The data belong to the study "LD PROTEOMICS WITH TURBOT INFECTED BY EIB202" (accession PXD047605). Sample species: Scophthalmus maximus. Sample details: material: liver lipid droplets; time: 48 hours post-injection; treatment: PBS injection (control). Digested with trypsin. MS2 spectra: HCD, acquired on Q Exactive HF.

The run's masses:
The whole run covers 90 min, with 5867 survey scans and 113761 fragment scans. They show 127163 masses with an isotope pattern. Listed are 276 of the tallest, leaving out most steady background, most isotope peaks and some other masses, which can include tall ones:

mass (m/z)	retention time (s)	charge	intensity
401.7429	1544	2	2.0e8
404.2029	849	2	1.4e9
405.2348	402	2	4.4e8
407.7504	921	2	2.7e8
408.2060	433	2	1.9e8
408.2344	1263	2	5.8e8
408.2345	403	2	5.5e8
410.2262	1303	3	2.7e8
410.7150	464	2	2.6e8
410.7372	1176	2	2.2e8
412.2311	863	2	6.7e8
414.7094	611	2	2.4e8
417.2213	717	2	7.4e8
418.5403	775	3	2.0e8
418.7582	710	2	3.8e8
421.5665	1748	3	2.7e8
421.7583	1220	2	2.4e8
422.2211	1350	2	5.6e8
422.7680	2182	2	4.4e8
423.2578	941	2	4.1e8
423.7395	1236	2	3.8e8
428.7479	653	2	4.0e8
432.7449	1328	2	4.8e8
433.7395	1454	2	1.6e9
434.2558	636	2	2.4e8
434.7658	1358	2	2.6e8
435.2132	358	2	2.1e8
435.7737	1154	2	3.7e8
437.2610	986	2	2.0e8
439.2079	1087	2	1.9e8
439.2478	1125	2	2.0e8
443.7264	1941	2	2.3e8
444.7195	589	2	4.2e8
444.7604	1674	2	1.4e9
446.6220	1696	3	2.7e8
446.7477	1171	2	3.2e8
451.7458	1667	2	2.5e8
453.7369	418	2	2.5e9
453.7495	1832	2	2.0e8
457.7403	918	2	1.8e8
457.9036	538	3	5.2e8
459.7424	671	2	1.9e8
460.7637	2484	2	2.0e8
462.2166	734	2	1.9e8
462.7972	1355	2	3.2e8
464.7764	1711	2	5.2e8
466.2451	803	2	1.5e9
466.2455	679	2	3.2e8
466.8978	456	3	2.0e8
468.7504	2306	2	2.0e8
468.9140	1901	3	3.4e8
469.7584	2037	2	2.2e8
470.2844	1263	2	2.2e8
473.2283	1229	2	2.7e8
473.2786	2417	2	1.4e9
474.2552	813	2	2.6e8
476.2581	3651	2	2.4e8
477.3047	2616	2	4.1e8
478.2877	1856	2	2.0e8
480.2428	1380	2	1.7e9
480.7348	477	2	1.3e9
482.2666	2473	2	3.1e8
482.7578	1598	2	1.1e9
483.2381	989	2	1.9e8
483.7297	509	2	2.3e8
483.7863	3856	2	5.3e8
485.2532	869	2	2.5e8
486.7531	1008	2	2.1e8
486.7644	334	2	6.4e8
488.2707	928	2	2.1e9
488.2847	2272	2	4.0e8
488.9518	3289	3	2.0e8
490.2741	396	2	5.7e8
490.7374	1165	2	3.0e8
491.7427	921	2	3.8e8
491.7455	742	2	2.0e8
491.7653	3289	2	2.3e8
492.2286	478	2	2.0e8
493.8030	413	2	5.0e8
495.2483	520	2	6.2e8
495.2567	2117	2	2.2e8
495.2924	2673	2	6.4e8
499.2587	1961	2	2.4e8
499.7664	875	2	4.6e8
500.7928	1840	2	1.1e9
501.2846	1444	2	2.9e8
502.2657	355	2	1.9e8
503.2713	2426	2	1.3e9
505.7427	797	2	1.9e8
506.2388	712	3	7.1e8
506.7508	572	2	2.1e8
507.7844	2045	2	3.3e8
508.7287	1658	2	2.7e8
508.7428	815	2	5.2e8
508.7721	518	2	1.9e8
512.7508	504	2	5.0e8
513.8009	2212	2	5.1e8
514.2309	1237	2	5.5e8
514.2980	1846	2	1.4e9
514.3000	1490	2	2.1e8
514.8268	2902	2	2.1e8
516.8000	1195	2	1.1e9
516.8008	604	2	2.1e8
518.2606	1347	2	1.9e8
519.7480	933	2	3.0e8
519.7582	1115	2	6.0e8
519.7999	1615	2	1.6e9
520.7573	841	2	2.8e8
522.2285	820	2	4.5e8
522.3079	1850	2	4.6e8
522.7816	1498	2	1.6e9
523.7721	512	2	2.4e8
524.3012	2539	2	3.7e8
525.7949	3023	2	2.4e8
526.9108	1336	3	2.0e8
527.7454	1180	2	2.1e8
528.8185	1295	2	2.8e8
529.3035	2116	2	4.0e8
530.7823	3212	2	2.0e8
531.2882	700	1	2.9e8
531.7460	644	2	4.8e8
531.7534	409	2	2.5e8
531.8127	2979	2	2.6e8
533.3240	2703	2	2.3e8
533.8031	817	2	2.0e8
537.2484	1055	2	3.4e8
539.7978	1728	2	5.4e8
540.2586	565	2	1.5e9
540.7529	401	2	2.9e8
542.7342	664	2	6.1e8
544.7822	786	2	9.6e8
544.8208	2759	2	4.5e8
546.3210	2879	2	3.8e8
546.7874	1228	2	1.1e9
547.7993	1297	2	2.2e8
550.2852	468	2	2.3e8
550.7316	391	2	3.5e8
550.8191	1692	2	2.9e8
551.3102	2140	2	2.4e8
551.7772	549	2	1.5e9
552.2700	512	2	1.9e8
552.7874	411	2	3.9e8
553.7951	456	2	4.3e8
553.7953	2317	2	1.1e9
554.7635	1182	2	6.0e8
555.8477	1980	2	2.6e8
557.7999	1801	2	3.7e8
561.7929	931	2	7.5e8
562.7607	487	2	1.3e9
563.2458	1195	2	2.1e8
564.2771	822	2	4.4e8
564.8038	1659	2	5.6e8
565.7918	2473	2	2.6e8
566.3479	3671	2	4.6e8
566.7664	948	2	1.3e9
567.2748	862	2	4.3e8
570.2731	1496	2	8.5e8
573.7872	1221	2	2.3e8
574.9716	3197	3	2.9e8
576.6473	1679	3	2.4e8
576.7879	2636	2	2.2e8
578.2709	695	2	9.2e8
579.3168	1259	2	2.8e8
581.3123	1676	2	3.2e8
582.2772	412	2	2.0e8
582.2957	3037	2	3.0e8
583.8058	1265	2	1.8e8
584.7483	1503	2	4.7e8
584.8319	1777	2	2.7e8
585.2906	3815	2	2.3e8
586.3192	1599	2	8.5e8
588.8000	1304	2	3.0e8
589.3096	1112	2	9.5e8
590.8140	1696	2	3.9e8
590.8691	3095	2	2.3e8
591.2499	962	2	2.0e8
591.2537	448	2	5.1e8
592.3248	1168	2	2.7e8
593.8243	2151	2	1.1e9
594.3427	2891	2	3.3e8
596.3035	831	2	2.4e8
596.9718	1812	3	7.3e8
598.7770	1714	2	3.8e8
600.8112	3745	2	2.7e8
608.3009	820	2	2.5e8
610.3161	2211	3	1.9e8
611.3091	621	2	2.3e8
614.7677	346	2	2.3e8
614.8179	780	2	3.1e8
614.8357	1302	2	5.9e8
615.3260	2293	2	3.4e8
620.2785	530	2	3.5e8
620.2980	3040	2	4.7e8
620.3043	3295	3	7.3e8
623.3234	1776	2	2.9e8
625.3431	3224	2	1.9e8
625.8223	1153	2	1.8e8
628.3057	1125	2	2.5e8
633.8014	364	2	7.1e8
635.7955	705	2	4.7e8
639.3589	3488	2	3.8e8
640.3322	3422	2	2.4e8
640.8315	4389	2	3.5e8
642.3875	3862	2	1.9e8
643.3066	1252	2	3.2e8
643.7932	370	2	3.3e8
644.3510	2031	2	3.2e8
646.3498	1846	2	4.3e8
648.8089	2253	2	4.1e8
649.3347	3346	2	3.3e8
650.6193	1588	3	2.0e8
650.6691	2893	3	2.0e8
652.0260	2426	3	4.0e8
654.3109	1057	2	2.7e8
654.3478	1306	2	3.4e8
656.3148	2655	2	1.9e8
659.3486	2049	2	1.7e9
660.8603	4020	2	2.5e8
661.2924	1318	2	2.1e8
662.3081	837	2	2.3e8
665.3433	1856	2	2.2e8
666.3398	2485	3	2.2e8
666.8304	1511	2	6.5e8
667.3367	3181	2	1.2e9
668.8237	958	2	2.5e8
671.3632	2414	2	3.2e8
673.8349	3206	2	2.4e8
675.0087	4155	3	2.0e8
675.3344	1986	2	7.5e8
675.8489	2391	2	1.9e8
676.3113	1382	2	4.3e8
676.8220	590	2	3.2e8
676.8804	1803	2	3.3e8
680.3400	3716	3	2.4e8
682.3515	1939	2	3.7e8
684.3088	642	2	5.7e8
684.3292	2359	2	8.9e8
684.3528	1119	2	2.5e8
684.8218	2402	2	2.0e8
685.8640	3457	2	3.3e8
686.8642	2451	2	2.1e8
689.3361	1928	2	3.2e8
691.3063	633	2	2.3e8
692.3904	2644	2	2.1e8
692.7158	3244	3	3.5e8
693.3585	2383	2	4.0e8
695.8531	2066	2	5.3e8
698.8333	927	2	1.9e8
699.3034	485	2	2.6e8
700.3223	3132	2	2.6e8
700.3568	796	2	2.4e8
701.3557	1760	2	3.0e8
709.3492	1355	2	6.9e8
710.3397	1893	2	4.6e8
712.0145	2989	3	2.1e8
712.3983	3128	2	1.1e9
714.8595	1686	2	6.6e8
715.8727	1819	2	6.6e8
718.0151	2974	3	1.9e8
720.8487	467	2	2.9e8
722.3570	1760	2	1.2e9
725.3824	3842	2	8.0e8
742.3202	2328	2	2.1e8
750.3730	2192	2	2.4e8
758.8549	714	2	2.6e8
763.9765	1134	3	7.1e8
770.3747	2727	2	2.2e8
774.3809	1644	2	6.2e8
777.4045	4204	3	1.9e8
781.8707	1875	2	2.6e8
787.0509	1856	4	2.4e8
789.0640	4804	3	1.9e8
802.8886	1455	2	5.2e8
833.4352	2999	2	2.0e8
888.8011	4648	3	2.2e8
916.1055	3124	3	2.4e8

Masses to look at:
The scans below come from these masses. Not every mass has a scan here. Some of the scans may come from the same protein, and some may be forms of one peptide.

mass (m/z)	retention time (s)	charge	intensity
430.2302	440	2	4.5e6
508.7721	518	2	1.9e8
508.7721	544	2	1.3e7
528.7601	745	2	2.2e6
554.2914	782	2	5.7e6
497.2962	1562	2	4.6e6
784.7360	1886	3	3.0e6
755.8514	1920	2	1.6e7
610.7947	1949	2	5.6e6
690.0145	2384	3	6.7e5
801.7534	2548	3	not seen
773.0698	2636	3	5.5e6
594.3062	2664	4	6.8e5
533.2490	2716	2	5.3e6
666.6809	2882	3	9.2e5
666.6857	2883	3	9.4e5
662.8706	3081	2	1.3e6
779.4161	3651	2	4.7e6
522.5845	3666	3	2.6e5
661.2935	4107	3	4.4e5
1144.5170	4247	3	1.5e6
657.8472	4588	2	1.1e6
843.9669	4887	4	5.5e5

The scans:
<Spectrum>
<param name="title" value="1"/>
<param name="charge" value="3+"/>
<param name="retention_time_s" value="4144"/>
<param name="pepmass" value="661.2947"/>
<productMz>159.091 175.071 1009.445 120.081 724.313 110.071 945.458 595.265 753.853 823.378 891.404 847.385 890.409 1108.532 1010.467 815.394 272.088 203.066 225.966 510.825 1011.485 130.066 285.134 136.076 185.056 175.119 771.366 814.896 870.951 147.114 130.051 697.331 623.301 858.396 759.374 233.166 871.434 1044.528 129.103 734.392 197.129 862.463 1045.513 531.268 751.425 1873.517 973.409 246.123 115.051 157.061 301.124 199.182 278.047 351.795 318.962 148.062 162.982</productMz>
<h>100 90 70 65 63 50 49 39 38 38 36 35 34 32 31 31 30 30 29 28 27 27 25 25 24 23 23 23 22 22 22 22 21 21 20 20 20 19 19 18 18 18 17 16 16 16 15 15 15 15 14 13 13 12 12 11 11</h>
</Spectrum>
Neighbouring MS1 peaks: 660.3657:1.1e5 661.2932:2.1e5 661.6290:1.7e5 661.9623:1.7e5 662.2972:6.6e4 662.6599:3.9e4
Annotation: 175.119 y1; 595.265 y4; 724.313 y5; 823.378 y6; 1009.445 y7; 1108.532 y8; 623.301 y9++; 753.853 y11++; 890.409 y13++; 203.066 b2; 973.409 b8; 531.268 y4-CH4SO; 945.458 y7-CH4SO; 1044.528 y8-CH4SO; 185.056 b2-H2O; 272.088 b3-H2O; 175.071 a2; 285.134 internal-FH; 110.071 H immonium; 120.081 F immonium; 159.091 W immonium
Potential peptides: {"DSSWNFHVWVESWM(ox)R": "99%"}

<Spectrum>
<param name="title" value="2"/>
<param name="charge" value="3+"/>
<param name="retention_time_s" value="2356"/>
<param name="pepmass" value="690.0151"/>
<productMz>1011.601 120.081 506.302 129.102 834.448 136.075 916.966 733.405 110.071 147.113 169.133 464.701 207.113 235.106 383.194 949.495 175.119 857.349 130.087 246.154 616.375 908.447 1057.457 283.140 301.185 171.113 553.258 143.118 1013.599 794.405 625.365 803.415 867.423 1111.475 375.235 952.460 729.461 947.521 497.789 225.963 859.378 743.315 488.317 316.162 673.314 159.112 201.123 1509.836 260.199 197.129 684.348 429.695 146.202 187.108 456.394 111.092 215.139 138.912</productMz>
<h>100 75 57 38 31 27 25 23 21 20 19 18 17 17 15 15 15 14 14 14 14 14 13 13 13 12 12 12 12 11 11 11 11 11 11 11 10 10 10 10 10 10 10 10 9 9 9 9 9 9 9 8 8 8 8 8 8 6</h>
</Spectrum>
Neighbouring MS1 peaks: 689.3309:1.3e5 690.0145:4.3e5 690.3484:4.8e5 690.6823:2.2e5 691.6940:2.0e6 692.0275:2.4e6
Annotation: 175.119 y1; 375.235 y3; 488.317 y4; 616.375 y5; 729.461 y6; 1011.601 y9; 506.302 y9++; 197.129 b2; 383.194 b4; 743.315 b8; 857.349 b9; 1057.457 b11; 497.789 y9-NH3++; 553.258 b6-H2O; 169.133 a2; 684.348 prec-NH3+++; 283.140 internal-PGQ
Potential peptides: {"PVADSTDGNAEPGQLQLSIR": "99%"}

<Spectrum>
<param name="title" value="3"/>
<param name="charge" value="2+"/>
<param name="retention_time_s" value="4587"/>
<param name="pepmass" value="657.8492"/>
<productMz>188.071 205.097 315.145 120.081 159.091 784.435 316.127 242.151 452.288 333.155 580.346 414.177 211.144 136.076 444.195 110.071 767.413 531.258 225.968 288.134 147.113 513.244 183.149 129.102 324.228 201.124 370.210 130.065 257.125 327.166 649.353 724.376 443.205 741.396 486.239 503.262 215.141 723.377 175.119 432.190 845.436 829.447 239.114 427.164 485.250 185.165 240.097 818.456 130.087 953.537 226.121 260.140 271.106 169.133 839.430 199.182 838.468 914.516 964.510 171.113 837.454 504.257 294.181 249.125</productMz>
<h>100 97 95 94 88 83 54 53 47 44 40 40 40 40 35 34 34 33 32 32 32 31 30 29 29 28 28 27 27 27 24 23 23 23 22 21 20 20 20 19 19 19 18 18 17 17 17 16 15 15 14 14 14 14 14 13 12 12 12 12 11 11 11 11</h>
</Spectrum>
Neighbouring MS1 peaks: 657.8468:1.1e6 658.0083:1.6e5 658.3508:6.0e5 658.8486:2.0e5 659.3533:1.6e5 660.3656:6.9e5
Annotation: 205.097 y1; 333.155 y2; 784.435 y6; 288.134 b2; 432.190 b4; 531.258 b5; 741.396 b7; 315.145 y2-H2O; 316.127 y2-NH3; 443.205 y3-H2O; 444.195 y3-NH3; 767.413 y6-NH3; 414.177 b4-H2O; 513.244 b5-H2O; 723.377 b7-H2O; 260.140 a2; 503.262 a5; 324.228 internal-PIL; 370.210 internal-LQQ; 452.288 internal-PILQ; 580.346 internal-PILQQ; 159.091 W immonium
Potential peptides: {"WTGSVPILQQW": "99%"}

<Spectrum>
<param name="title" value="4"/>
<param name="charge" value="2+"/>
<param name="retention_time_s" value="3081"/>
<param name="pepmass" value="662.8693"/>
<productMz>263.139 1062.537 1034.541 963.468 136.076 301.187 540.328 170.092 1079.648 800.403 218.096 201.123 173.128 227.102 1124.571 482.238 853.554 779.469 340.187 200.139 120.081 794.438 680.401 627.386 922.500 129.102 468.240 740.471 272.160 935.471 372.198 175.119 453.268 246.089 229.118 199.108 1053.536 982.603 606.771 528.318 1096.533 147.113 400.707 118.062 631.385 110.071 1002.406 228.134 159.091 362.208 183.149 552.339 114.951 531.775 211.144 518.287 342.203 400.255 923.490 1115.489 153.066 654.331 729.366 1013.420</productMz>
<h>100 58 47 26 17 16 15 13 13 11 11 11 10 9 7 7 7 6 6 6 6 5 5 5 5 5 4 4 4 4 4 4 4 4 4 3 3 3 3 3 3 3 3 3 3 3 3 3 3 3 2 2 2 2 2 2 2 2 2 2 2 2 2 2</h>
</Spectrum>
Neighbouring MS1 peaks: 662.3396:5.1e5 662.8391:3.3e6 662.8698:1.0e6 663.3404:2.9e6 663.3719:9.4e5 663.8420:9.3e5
Annotation: 147.113 y1; 301.187 y3; 400.255 y4; 528.318 y5; 627.386 y6; 740.471 y7; 853.554 y8; 982.603 y9; 1079.648 y10; 540.328 y10++; 246.089 b2; 129.102 y1-H2O; 218.096 a2
Potential peptides: {"NMPELLVQVPGK": "99%"}

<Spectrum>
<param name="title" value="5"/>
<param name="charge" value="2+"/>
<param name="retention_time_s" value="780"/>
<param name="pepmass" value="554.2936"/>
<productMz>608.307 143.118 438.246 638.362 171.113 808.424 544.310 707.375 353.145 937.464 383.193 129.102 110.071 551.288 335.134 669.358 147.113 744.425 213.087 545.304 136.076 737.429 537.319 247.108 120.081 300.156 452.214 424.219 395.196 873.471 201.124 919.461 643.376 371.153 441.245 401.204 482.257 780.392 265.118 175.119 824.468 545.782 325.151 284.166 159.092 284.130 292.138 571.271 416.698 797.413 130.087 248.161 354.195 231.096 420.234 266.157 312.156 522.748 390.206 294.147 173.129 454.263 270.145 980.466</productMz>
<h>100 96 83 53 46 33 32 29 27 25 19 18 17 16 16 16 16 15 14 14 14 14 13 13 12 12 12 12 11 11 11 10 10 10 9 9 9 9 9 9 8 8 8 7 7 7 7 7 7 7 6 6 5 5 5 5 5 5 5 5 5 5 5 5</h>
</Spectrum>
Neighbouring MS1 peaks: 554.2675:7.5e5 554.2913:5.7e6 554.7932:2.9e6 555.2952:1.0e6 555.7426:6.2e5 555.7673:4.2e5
Annotation: 147.113 y1; 438.246 y4; 537.319 y5; 638.362 y6; 737.429 y7; 824.468 y8; 284.130 b3; 371.153 b4; 571.271 b6; 129.102 y1-H2O; 130.087 y1-NH3; 420.234 y4-H2O; 353.145 b4-H2O; 452.214 b5-H2O; 545.782 prec-NH3++; 292.138 internal-PGH; 110.071 H immonium
Potential peptides: {"(pyro)-QATSVTVPGHK": "99%"}

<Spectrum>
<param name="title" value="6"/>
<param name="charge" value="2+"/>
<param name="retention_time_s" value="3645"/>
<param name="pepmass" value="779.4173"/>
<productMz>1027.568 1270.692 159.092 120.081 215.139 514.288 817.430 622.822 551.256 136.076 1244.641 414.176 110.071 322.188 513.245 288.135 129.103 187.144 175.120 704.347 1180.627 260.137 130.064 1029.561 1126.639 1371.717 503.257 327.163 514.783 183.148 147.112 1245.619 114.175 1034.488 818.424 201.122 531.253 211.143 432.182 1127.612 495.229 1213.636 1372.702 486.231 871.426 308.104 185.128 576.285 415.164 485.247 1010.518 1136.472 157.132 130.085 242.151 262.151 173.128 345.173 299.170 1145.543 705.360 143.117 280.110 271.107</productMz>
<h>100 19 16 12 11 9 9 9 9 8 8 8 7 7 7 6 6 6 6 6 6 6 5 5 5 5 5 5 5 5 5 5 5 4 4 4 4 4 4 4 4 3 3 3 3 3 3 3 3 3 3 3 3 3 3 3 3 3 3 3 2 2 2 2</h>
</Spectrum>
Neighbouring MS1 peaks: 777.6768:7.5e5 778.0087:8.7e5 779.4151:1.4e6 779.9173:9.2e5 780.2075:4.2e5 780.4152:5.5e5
Relative to scan 3, this peptide measures about 243.14 Da heavier. Recurring here: that scan's b2, b4 and b5. Shifted by that mass: scan 3's y2 to 576.285 (y4 here), y6 to 1027.568 (y8 here).
Annotation: 175.120 y1; 262.151 y2; 576.285 y4; 704.347 y5; 817.430 y6; 1027.568 y8; 514.288 y8++; 1126.639 y9; 1270.692 y11; 288.135 b2; 432.182 b4; 531.253 b5; 414.176 b4-H2O; 513.245 b5-H2O; 260.137 a2; 503.257 a5; 183.148 internal-PI-CO; 211.143 internal-PI; 242.151 internal-LQ; 159.092 W immonium
Potential peptides: {"WTGSVPILQQWSR": "90%"}

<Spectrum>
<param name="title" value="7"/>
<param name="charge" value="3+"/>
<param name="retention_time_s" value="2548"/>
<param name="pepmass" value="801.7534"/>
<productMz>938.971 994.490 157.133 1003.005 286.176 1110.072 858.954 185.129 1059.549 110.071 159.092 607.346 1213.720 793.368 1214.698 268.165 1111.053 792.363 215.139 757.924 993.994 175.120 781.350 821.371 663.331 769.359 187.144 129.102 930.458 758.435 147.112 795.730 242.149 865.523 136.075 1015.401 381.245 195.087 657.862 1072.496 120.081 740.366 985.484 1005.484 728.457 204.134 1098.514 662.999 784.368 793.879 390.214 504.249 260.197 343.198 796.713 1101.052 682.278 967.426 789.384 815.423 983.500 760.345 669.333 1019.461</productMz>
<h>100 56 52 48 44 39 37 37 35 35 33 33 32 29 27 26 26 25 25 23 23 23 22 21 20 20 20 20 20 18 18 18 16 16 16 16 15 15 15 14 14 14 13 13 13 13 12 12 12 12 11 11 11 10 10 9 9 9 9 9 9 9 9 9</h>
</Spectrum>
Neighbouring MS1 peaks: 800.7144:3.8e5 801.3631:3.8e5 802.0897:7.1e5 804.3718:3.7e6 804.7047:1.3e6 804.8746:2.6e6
Annotation: 175.120 y1; 728.457 y6; 865.523 y7; 607.346 y10++; 657.862 y11++; 757.924 y13++; 815.423 y14++; 858.954 y15++; 938.971 y16++; 1003.005 y17++; 1059.549 y18++; 1110.072 y19++; 185.129 b2; 286.176 b3; 930.458 y16-NH3++; 993.994 y17-H2O++; 994.490 y17-NH3++; 1101.052 y19-H2O++; 268.165 b3-H2O; 381.245 b4-H2O; 669.333 b6-H2O; 1072.496 b10-NH3; 157.133 a2; 187.144 internal-IT-CO; 215.139 internal-IT; 242.149 internal-LQ; 343.198 internal-TLQ; 110.071 H immonium
Potential peptides: {"AITLQC(cam)SDSLTPNHHLEVVLR": "99%"}

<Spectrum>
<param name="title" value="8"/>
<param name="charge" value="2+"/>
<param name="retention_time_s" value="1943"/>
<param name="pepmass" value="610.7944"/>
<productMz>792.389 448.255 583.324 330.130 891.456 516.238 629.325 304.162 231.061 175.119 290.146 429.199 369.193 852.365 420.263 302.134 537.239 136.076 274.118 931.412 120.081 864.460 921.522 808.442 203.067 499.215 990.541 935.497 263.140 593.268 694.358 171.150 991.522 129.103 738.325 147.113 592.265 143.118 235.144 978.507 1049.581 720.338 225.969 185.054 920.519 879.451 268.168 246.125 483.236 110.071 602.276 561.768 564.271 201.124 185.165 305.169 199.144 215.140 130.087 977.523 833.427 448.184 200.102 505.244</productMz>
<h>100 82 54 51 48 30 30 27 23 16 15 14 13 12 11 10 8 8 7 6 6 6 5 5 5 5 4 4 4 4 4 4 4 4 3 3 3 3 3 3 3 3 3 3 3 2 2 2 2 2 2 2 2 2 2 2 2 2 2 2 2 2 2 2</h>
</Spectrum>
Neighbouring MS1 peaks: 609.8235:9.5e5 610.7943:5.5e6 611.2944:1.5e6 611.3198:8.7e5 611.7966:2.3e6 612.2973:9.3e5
Annotation: 175.119 y1; 304.162 y2; 516.238 y4; 629.325 y5; 792.389 y6; 891.456 y7; 231.061 b2; 330.130 b3; 429.199 b4; 592.265 b5; 499.215 y4-NH3; 203.067 a2; 302.134 a3; 602.276 prec-NH3++; 171.150 internal-VV-CO; 199.144 internal-VV; 235.144 internal-VY-CO; 263.140 internal-VY; 136.076 Y immonium
Potential peptides: {"DDVVYLPDER": "99%"}

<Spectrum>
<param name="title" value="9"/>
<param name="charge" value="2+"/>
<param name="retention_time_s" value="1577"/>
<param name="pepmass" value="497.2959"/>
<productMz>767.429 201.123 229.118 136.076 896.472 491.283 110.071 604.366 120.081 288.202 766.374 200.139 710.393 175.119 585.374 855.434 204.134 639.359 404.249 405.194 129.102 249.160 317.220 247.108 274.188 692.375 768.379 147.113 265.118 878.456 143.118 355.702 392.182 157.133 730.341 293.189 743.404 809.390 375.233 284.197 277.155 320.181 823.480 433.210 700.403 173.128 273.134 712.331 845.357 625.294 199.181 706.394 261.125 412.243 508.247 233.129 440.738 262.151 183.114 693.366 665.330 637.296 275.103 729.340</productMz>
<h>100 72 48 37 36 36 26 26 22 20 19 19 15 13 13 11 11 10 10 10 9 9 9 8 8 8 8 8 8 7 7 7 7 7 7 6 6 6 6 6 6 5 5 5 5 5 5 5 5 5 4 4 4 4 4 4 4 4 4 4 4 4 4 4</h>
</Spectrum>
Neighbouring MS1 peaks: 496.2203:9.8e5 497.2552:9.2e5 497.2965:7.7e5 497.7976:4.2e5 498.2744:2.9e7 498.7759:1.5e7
Annotation: 175.119 y1; 288.202 y2; 639.359 y5; 320.181 y5++; 710.393 y6; 355.702 y6++; 823.480 y7; 412.243 y7++; 284.197 b3; 706.394 b7; 692.375 y6-H2O; 693.366 y6-NH3; 143.118 a2; 110.071 H immonium
Potential peptides: {"GLIAHVDLR": "99%"}

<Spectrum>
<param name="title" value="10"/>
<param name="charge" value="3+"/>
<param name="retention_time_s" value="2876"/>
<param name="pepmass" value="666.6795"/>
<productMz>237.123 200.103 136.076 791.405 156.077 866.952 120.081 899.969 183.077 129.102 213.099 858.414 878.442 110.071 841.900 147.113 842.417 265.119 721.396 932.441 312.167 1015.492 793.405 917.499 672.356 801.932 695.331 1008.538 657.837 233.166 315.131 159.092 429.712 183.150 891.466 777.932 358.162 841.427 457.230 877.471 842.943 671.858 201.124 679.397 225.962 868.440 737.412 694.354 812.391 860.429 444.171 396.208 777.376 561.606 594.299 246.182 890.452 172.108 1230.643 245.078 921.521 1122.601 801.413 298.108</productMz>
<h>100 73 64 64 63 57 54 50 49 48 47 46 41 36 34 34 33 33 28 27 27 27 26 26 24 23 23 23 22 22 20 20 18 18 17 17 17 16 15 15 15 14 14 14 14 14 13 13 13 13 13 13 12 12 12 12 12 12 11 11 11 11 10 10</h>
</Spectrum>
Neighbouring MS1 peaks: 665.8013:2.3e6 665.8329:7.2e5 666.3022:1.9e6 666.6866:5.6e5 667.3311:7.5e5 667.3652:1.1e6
Annotation: 156.077 y1; 213.099 y2; 312.167 y3; 694.354 y7; 791.405 y8; 396.208 y8++; 878.442 y9; 1015.492 y10; 671.858 y13++; 721.396 y14++; 777.932 y15++; 899.969 y17++; 200.103 b2; 315.131 b3; 444.171 b4; 860.429 y9-H2O; 183.077 b2-NH3; 298.108 b3-NH3; 172.108 a2; 358.162 internal-DEI; 457.230 internal-DEIV; 110.071 H immonium
Potential peptides: {"AQDEIVLTLHSPPDAVVGH": "99%"}

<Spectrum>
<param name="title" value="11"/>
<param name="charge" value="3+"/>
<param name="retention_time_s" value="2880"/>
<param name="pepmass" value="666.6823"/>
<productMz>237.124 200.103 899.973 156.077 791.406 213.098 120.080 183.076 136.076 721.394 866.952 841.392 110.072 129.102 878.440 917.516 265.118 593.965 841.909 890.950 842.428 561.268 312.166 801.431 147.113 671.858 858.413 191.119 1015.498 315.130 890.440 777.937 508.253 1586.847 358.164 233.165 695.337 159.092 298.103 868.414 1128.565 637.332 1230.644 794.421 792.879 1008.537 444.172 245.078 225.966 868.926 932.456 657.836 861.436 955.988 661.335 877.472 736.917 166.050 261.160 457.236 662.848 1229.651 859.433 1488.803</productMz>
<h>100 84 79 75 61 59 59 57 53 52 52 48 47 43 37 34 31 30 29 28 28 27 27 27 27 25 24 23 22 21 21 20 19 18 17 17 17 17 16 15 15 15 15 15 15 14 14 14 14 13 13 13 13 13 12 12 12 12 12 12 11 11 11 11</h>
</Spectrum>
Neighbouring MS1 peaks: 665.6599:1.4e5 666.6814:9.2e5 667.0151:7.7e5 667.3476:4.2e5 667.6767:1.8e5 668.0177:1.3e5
The same precursor as scan 10 and at about the same time. The peaks in common include that scan's y3, y8, y9, y10, y13++, y14++, y15++ and y17++.
Annotation: 156.077 y1; 213.098 y2; 312.166 y3; 791.406 y8; 878.440 y9; 1015.498 y10; 508.253 y10++; 671.858 y13++; 721.394 y14++; 777.937 y15++; 899.973 y17++; 200.103 b2; 315.130 b3; 444.172 b4; 662.848 y13-H2O++; 183.076 b2-NH3; 298.103 b3-NH3; 245.078 internal-DE; 358.164 internal-DEI; 110.072 H immonium
Potential peptides: {"AQDEIVLTLHSPPDAVVGH": "99%"}

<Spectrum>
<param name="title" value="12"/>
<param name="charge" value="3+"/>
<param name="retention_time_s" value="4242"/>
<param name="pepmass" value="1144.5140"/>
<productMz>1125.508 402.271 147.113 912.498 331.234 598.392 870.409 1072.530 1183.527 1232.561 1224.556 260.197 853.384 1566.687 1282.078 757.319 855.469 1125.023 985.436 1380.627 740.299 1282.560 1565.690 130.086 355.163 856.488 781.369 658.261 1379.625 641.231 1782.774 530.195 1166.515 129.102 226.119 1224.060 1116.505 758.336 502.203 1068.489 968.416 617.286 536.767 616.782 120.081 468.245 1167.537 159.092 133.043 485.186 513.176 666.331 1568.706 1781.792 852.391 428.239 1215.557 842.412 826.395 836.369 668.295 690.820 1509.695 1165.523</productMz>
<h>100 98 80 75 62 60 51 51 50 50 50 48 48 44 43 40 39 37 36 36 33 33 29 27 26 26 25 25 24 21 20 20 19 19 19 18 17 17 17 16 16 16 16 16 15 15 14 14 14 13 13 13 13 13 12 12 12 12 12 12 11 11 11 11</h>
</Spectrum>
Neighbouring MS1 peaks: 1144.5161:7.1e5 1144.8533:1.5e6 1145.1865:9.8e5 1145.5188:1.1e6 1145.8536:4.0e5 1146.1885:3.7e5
Annotation: 147.113 y1; 260.197 y2; 331.234 y3; 402.271 y4; 598.392 y6; 855.469 y8; 428.239 y8++; 912.498 y9; 1072.530 y10; 536.767 y10++; 1232.561 y11; 616.782 y11++; 1379.625 y12; 1565.690 y14; 1224.060 y22++; 1125.508 y30+++; 530.195 b5; 658.261 b6; 757.319 b7; 870.409 b8; 985.436 b9; 1183.527 b11; 129.102 y1-H2O; 130.086 y1-NH3; 1116.505 y20-NH3++; 1215.557 y22-NH3++; 513.176 b5-NH3; 641.231 b6-NH3; 740.299 b7-NH3; 852.391 b8-H2O; 853.384 b8-NH3; 968.416 b9-NH3; 1165.523 b11-H2O; 1166.515 b11-NH3; 502.203 a5; 842.412 a8; 226.119 internal-PQ; 355.163 internal-PQE; 468.245 internal-PQEL; 120.081 F immonium; 133.043 C(cam) immonium; 159.092 W immonium; 617.286 y11++ isotope; 1224.556 y22++ isotope; 1380.627 y12 isotope; 1566.687 y14 isotope
Potential peptides: {"GNDGWQVLDPTPQELSEGEFC(cam)C(cam)GPC(cam)PVAAIK": "99%"}

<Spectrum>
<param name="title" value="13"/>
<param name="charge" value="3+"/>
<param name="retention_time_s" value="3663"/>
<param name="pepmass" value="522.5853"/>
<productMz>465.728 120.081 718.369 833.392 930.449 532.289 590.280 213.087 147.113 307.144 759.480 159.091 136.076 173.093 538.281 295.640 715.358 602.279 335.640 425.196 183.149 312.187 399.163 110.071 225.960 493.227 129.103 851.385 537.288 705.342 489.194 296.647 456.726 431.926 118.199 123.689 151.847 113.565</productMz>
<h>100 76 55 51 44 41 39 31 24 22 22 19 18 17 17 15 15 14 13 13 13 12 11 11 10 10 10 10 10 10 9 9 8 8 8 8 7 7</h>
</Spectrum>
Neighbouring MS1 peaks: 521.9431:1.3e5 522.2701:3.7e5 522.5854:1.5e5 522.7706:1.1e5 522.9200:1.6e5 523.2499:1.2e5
Annotation: 147.113 y1; 307.144 y2; 493.227 y3; 590.280 y4; 295.640 y4++; 851.385 y6; 489.194 b4; 602.279 b5; 715.358 b6; 129.103 y1-H2O; 425.196 b4-CH4SO; 538.281 b5-CH4SO; 110.071 H immonium; 120.081 F immonium; 159.091 W immonium
Potential peptides: {"M(ox)GFHLLFNPWC(cam)K": "99%"}

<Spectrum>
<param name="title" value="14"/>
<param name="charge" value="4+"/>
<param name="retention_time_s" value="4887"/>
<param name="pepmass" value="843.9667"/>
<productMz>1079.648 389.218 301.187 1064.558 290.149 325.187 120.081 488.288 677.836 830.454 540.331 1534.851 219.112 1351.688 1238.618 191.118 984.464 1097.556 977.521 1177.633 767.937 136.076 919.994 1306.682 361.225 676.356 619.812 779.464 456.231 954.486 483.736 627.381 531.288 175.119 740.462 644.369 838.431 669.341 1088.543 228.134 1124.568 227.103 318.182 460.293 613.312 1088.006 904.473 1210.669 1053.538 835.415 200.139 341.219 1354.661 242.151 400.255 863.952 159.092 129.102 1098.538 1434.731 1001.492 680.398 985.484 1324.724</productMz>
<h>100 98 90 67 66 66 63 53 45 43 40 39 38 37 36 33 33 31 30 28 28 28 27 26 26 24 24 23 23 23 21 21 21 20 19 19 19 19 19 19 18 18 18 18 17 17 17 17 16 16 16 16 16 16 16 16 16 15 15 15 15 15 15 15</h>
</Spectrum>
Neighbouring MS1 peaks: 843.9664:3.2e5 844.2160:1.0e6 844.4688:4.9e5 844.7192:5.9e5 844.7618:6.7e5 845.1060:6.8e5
Against scan 4, the neutral mass is about 2048.11 Da heavier. Shared peaks include scan 4's y3, y4, y6, y7, y10 and y10++.
Annotation: 301.187 y3; 400.255 y4; 627.381 y6; 740.462 y7; 1079.648 y10; 540.331 y10++; 1210.669 y11; 1324.724 y12; 1534.851 y14; 767.937 y14++; 219.112 b2; 290.149 b3; 389.218 b4; 488.288 b5; 919.994 b18++; 129.102 y1-H2O; 191.118 a2; 361.225 a4; 460.293 a5; 200.139 internal-NI-CO; 227.103 internal-PE; 228.134 internal-NI; 318.182 internal-FAV; 325.187 internal-NIP; 341.219 internal-LVQ; 680.398 internal-PELLVQ; 120.081 F immonium
Potential peptides: {"AFAVVPGQDKPVMTVANIPLNMPELLVQVPGK": "90%"}
Probably co-isolated: LDRDPASGTALQEISFWLNLER (3+, m/z 844.43): 175.119 y1; 531.288 y4; 644.369 y5; 830.454 y6; 977.521 y7; 1064.558 y8; 1097.556 b11; 1177.633 y9; 1306.682 y10; 1354.661 b13; 1434.731 y11

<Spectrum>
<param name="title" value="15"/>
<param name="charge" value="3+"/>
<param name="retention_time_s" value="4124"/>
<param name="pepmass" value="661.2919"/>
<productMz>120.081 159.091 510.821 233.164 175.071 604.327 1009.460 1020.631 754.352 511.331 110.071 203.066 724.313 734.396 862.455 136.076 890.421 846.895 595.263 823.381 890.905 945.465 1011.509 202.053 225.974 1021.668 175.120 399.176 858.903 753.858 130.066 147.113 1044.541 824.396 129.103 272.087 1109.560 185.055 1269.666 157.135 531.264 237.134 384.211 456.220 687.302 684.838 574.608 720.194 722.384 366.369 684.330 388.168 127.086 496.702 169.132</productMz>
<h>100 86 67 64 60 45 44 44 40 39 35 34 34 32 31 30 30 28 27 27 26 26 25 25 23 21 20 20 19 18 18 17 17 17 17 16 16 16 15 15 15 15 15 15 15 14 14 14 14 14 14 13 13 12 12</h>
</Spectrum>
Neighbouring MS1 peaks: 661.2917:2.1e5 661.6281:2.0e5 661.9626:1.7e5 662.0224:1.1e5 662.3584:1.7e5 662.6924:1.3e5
The same precursor as scan 1 and at about the same time. Recurring here: scan 1's b2, y1, y4, y5, y6, y7, y11++ and y13++.
Annotation: 175.120 y1; 595.263 y4; 724.313 y5; 823.381 y6; 1009.460 y7; 753.858 y11++; 846.895 y12++; 890.421 y13++; 203.066 b2; 945.465 y7-CH4SO; 185.055 b2-H2O; 272.087 b3-H2O; 175.071 a2; 399.176 internal-NFH; 110.071 H immonium; 120.081 F immonium; 159.091 W immonium
Potential peptides: {"DSSWNFHVWVESWM(ox)R": "99%"}

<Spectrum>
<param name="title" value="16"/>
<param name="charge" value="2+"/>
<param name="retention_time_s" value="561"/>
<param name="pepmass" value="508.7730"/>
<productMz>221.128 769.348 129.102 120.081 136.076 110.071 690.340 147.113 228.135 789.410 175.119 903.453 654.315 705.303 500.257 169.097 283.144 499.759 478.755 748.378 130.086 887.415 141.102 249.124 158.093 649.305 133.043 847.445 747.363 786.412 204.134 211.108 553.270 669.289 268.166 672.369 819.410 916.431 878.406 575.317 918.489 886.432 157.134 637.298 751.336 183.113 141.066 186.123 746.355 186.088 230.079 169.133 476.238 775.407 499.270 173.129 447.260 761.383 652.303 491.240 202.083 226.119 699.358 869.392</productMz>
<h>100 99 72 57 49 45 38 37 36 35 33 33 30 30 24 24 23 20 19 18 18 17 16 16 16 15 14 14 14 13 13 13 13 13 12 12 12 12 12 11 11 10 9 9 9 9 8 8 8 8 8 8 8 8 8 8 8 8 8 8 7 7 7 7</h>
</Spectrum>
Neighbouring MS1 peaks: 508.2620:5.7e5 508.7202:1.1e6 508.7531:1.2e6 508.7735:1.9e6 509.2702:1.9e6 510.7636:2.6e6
Annotation: 147.113 y1; 204.134 y2; 447.260 y5; 575.317 y6; 690.340 y7; 789.410 y8; 903.453 y9; 228.135 b2; 129.102 y1-H2O; 130.086 y1-NH3; 186.123 y2-H2O; 886.432 y9-NH3; 211.108 b2-NH3; 500.257 prec-NH3++
Potential peptides: {"INVDQSGVGK": "99%"}

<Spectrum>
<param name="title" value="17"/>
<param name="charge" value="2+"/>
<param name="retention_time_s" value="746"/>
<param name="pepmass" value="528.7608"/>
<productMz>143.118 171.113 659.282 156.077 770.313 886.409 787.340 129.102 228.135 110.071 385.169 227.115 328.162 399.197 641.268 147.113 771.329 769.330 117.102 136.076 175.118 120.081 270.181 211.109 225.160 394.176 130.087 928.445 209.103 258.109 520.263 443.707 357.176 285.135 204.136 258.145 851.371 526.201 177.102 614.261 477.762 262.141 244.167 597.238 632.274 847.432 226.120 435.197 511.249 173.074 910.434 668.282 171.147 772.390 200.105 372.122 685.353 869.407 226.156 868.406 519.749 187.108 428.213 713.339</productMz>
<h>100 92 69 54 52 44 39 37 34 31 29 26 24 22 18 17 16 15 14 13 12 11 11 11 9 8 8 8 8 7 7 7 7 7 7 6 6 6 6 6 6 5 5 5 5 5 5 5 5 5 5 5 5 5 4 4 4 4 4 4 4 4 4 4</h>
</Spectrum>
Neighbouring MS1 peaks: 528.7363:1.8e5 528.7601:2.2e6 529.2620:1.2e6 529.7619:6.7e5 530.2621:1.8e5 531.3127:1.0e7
Annotation: 156.077 y1; 227.115 y2; 328.162 y3; 399.197 y4; 659.282 y6; 787.340 y7; 394.176 y7++; 886.409 y8; 443.707 y8++; 171.113 b2; 270.181 b3; 209.103 y2-H2O; 641.268 y6-H2O; 769.330 y7-H2O; 770.313 y7-NH3; 385.169 y7-H2O++; 868.406 y8-H2O; 435.197 y8-NH3++; 143.118 a2; 228.135 internal-VQ; 258.109 internal-QE; 357.176 internal-VQE; 110.071 H immonium; 869.407 y8-H2O isotope
Potential peptides: {"AVVQEMATAH": "99%"}

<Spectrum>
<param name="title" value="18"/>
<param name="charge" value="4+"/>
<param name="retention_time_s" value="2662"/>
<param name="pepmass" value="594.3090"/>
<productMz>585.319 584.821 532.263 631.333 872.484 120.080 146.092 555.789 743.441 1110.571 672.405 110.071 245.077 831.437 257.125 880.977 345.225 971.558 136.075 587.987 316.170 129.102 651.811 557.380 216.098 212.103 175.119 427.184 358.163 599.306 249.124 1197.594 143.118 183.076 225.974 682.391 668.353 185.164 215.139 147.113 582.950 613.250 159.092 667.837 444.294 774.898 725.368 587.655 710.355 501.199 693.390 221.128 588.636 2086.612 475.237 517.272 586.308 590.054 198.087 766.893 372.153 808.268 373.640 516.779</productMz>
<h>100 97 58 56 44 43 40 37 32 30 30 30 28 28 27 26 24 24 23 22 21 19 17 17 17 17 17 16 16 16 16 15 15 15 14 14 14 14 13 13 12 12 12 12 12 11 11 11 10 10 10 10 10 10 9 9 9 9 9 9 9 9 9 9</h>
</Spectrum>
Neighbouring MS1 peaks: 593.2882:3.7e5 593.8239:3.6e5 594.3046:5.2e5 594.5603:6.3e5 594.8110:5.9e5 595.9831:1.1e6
Annotation: 175.119 y1; 475.237 y3; 532.263 y4; 631.333 y5; 316.170 y5++; 1110.571 y10; 555.789 y10++; 1197.594 y11; 599.306 y11++; 667.837 y12++; 774.898 y14++; 831.437 y15++; 880.977 y16++; 587.655 y16+++; 668.353 y18+++; 257.125 b2; 372.153 b3; 501.199 b4; 590.054 prec-NH3++++; 358.163 internal-DEI; 110.071 H immonium; 136.075 Y immonium; 587.987 y16+++ isotope
Potential peptides: {"(cam)-AQDEIVLTLHSPPDAVVGHYR": "55%"}

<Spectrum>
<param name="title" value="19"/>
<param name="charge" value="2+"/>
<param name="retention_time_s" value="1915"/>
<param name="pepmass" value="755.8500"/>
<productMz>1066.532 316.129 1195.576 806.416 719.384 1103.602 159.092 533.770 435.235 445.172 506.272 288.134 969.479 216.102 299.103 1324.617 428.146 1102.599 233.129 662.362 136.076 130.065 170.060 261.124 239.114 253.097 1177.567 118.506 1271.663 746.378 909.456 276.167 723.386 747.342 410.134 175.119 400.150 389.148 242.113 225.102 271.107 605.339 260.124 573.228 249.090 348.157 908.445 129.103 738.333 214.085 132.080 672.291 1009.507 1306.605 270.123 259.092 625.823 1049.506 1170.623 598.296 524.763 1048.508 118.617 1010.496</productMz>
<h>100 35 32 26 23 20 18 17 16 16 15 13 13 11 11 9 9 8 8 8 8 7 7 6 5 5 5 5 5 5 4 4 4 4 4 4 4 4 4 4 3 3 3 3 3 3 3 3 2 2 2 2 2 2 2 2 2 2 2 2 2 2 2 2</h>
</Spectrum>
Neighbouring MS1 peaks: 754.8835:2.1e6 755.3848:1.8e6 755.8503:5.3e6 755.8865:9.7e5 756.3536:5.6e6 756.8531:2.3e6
Annotation: 175.119 y1; 435.235 y3; 506.272 y4; 605.339 y5; 662.362 y6; 719.384 y7; 806.416 y8; 969.479 y9; 1066.532 y10; 533.770 y10++; 1195.576 y11; 598.296 y11++; 1324.617 y12; 316.129 b2; 445.172 b3; 1049.506 y10-NH3; 524.763 y10-H2O++; 1177.567 y11-H2O; 1306.605 y12-H2O; 288.134 a2; 747.342 prec-NH3++; 233.129 internal-PY-CO; 259.092 internal-EE; 261.124 internal-PY; 348.157 internal-PYS; 136.076 Y immonium; 159.092 W immonium
Potential peptides: {"WEEPYSGGVAPYR": "99%"}

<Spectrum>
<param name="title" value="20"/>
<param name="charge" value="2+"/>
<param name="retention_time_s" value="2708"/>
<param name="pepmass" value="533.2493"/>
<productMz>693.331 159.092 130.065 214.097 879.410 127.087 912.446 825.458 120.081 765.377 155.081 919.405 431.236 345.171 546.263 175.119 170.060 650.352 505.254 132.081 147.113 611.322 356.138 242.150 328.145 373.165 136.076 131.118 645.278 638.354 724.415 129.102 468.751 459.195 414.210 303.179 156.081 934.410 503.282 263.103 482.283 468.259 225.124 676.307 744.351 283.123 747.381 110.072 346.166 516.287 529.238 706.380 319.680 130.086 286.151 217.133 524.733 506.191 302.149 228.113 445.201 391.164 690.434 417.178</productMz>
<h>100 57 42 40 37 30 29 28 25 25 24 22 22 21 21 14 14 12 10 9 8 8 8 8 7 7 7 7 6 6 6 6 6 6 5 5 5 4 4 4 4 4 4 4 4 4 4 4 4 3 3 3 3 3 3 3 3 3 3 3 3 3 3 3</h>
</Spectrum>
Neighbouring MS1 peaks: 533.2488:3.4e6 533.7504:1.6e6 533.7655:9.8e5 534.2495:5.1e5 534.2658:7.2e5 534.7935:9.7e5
Annotation: 175.119 y1; 303.179 y2; 431.236 y3; 546.263 y4; 693.331 y5; 879.410 y6; 373.165 b2; 286.151 y2-NH3; 414.210 y3-NH3; 529.238 y4-NH3; 676.307 y5-NH3; 345.171 a2; 524.733 prec-NH3++; 263.103 internal-FD; 391.164 internal-FDQ; 120.081 F immonium; 159.092 W immonium
Potential peptides: {"WWFDQQR": "99%"}
Probably co-isolated: GPFDFDQIK (2+, m/z 533.77): 147.113 y1; 155.081 b2; 302.149 b3; 417.178 b4; 503.282 y4; 650.352 y5; 765.377 y6; 912.446 y7

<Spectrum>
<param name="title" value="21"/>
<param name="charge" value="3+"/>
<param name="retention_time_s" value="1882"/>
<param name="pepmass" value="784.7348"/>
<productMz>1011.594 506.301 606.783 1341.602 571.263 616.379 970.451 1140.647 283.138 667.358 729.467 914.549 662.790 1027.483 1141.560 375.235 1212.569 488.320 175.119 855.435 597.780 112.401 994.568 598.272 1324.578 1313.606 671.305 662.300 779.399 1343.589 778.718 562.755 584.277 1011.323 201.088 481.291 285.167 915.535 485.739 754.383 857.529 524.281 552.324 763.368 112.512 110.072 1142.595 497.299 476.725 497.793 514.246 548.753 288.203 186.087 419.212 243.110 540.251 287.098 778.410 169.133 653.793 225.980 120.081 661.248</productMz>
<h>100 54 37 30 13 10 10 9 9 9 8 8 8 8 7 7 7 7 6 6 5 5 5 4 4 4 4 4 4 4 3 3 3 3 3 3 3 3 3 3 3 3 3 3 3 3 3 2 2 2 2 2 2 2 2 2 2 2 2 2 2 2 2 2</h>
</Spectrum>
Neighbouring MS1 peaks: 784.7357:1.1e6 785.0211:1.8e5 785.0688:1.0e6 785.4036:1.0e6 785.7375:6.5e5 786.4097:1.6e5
Compared with scan 2, this peptide measures about 284.16 Da heavier. The peaks in common include scan 2's y1, y3, y4, y5, y6, y9 and y9++. Moved by the same mass: scan 2's b2 to 481.291 (b5 here), b4 to 667.358 (b7 here), b8 to 1027.483 (b11 here), b11 to 1341.602 (b14 here).
Annotation: 175.119 y1; 288.203 y2; 375.235 y3; 488.320 y4; 616.379 y5; 729.467 y6; 857.529 y7; 914.549 y8; 1011.594 y9; 506.301 y9++; 1140.647 y10; 285.167 b3; 481.291 b5; 552.324 b6; 667.358 b7; 754.383 b8; 855.435 b9; 970.451 b10; 485.739 b10++; 1027.483 b11; 514.246 b11++; 571.263 b12++; 1212.569 b13; 606.783 b13++; 1341.602 b14; 671.305 b14++; 994.568 y9-NH3; 497.299 y9-H2O++; 497.793 y9-NH3++; 419.212 b9-H2O++; 476.725 b10-H2O++; 562.755 b12-NH3++; 597.780 b13-H2O++; 598.272 b13-NH3++; 1324.578 b14-NH3; 662.300 b14-H2O++; 662.790 b14-NH3++; 1313.606 a14; 778.718 prec-H2O+++; 186.087 internal-NA; 201.088 internal-AE; 243.110 internal-GNA; 283.138 internal-PGQ; 287.098 internal-DGN; 524.281 internal-PGQLQ
Potential peptides: {"AGRPVADSTDGNAEPGQLQLSIR": "99%"}

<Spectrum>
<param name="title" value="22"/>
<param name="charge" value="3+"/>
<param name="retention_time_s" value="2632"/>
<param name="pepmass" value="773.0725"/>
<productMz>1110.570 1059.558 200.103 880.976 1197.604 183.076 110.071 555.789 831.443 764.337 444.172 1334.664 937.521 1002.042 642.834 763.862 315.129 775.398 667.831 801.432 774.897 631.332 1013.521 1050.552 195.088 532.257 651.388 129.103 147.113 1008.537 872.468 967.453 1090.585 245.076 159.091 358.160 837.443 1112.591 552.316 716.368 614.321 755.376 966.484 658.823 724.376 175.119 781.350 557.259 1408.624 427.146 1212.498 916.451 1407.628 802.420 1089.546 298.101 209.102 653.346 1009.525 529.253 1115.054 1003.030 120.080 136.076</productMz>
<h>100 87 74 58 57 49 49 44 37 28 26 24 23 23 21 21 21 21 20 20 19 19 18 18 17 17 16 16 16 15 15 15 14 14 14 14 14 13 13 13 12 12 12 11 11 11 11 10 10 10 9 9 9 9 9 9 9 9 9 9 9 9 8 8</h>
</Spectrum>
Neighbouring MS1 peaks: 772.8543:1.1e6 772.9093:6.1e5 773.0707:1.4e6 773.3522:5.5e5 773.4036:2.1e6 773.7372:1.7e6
Relative to scan 11, this peptide measures about 319.17 Da heavier. The peaks in common include scan 11's b2, b3 and b4. Moved by the same mass: that scan's y2 to 532.257 (y4 here), y3 to 631.332 (y5 here), y8 to 1110.570 (y10 here), y9 to 1197.604 (y11 here), y10 to 1334.664 (y12 here).
Annotation: 175.119 y1; 532.257 y4; 631.332 y5; 801.432 y7; 916.451 y8; 1013.521 y9; 1110.570 y10; 555.789 y10++; 1197.604 y11; 1334.664 y12; 667.831 y12++; 724.376 y13++; 774.897 y14++; 831.443 y15++; 880.976 y16++; 937.521 y17++; 1002.042 y18++; 1059.558 y19++; 200.103 b2; 315.129 b3; 444.172 b4; 557.259 b5; 658.823 y12-H2O++; 872.468 y16-NH3++; 1050.552 y19-H2O++; 1115.054 y20-NH3++; 183.076 b2-NH3; 298.101 b3-NH3; 427.146 b4-NH3; 195.088 internal-GH; 245.076 internal-DE; 358.160 internal-DEI; 110.071 H immonium; 136.076 Y immonium; 775.398 y14++ isotope
Potential peptides: {"AQDEIVLTLHSPPDAVVGHYR": "99%"}

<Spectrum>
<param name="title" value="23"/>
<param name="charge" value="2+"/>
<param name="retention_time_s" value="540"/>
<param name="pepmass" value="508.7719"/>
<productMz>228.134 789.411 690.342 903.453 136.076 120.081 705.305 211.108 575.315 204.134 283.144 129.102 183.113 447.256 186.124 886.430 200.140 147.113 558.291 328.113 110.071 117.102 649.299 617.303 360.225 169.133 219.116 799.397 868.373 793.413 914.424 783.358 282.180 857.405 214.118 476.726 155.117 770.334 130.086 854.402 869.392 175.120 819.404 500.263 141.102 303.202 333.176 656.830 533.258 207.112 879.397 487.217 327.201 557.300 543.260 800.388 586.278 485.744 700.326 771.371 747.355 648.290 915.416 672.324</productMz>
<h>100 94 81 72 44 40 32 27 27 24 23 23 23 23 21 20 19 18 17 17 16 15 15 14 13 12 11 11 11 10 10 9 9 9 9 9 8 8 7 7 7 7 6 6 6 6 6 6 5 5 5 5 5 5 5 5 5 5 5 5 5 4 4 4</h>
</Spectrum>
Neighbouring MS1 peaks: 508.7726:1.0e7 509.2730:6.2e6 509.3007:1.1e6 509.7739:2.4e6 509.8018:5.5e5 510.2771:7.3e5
Same precursor as scan 16 and at about the same time. Recurring here: that scan's b2, y1, y2, y5, y6, y7, y8 and y9.
Annotation: 147.113 y1; 204.134 y2; 303.202 y3; 360.225 y4; 447.256 y5; 575.315 y6; 690.342 y7; 789.411 y8; 903.453 y9; 228.134 b2; 327.201 b3; 129.102 y1-H2O; 130.086 y1-NH3; 186.124 y2-H2O; 557.300 y6-H2O; 558.291 y6-NH3; 672.324 y7-H2O; 886.430 y9-NH3; 211.108 b2-NH3; 200.140 a2; 500.263 prec-NH3++; 214.118 internal-NV
Potential peptides: {"INVDQSGVGK": "99%"}

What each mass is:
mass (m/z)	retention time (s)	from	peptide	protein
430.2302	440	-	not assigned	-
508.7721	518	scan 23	INVDQSGVGK	tgm2l
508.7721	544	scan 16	INVDQSGVGK	tgm2l
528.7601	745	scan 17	AVVQEMATAH	tgm2l
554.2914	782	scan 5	(pyro)-QATSVTVPGHK	tgm2l
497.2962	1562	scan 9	GLIAHVDLR	tgm2l
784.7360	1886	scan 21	AGRPVADSTDGNAEPGQLQLSIR	tgm2l
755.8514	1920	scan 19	WEEPYSGGVAPYR	tgm2l
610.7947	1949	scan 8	DDVVYLPDER	tgm2l
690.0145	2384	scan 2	PVADSTDGNAEPGQLQLSIR	tgm2l
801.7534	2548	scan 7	AITLQC(cam)SDSLTPNHHLEVVLR	tgm2l
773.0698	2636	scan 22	AQDEIVLTLHSPPDAVVGHYR	tgm2l
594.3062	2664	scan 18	(cam)-AQDEIVLTLHSPPDAVVGHYR (uncertain)	tgm2l, if the peptide is right
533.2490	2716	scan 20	WWFDQQR	tgm2l
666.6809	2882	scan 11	AQDEIVLTLHSPPDAVVGH	tgm2l
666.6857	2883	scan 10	AQDEIVLTLHSPPDAVVGH	tgm2l
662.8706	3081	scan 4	NMPELLVQVPGK	tgm2l
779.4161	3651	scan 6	WTGSVPILQQWSR	tgm2l
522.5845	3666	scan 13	M(ox)GFHLLFNPWC(cam)K	tgm2l
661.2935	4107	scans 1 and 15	DSSWNFHVWVESWM(ox)R	tgm2l
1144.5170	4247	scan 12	GNDGWQVLDPTPQELSEGEFC(cam)C(cam)GPC(cam)PVAAIK	tgm2l
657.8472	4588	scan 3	WTGSVPILQQW	tgm2l
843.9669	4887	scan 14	AFAVVPGQDKPVMTVANIPLNMPELLVQVPGK	tgm2l

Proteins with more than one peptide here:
- Scans 1, 2, 3, 4, 5, 6, 7, 8, 9, 10, 11, 12, 13, 14, 15, 16, 17, 19, 20, 21, 22 and 23: 19 peptides of protein-glutamine gamma-glutamyltransferase (tgm2l, A0A8D3AMK6). These scans cover residues 18-26, 53-73, 94-121, 140-161, 248-273, 335-349, 356-386, 421-430, 465-487, 535-545 and 572-613 of its 700 residues. Scan 18 may belong here too.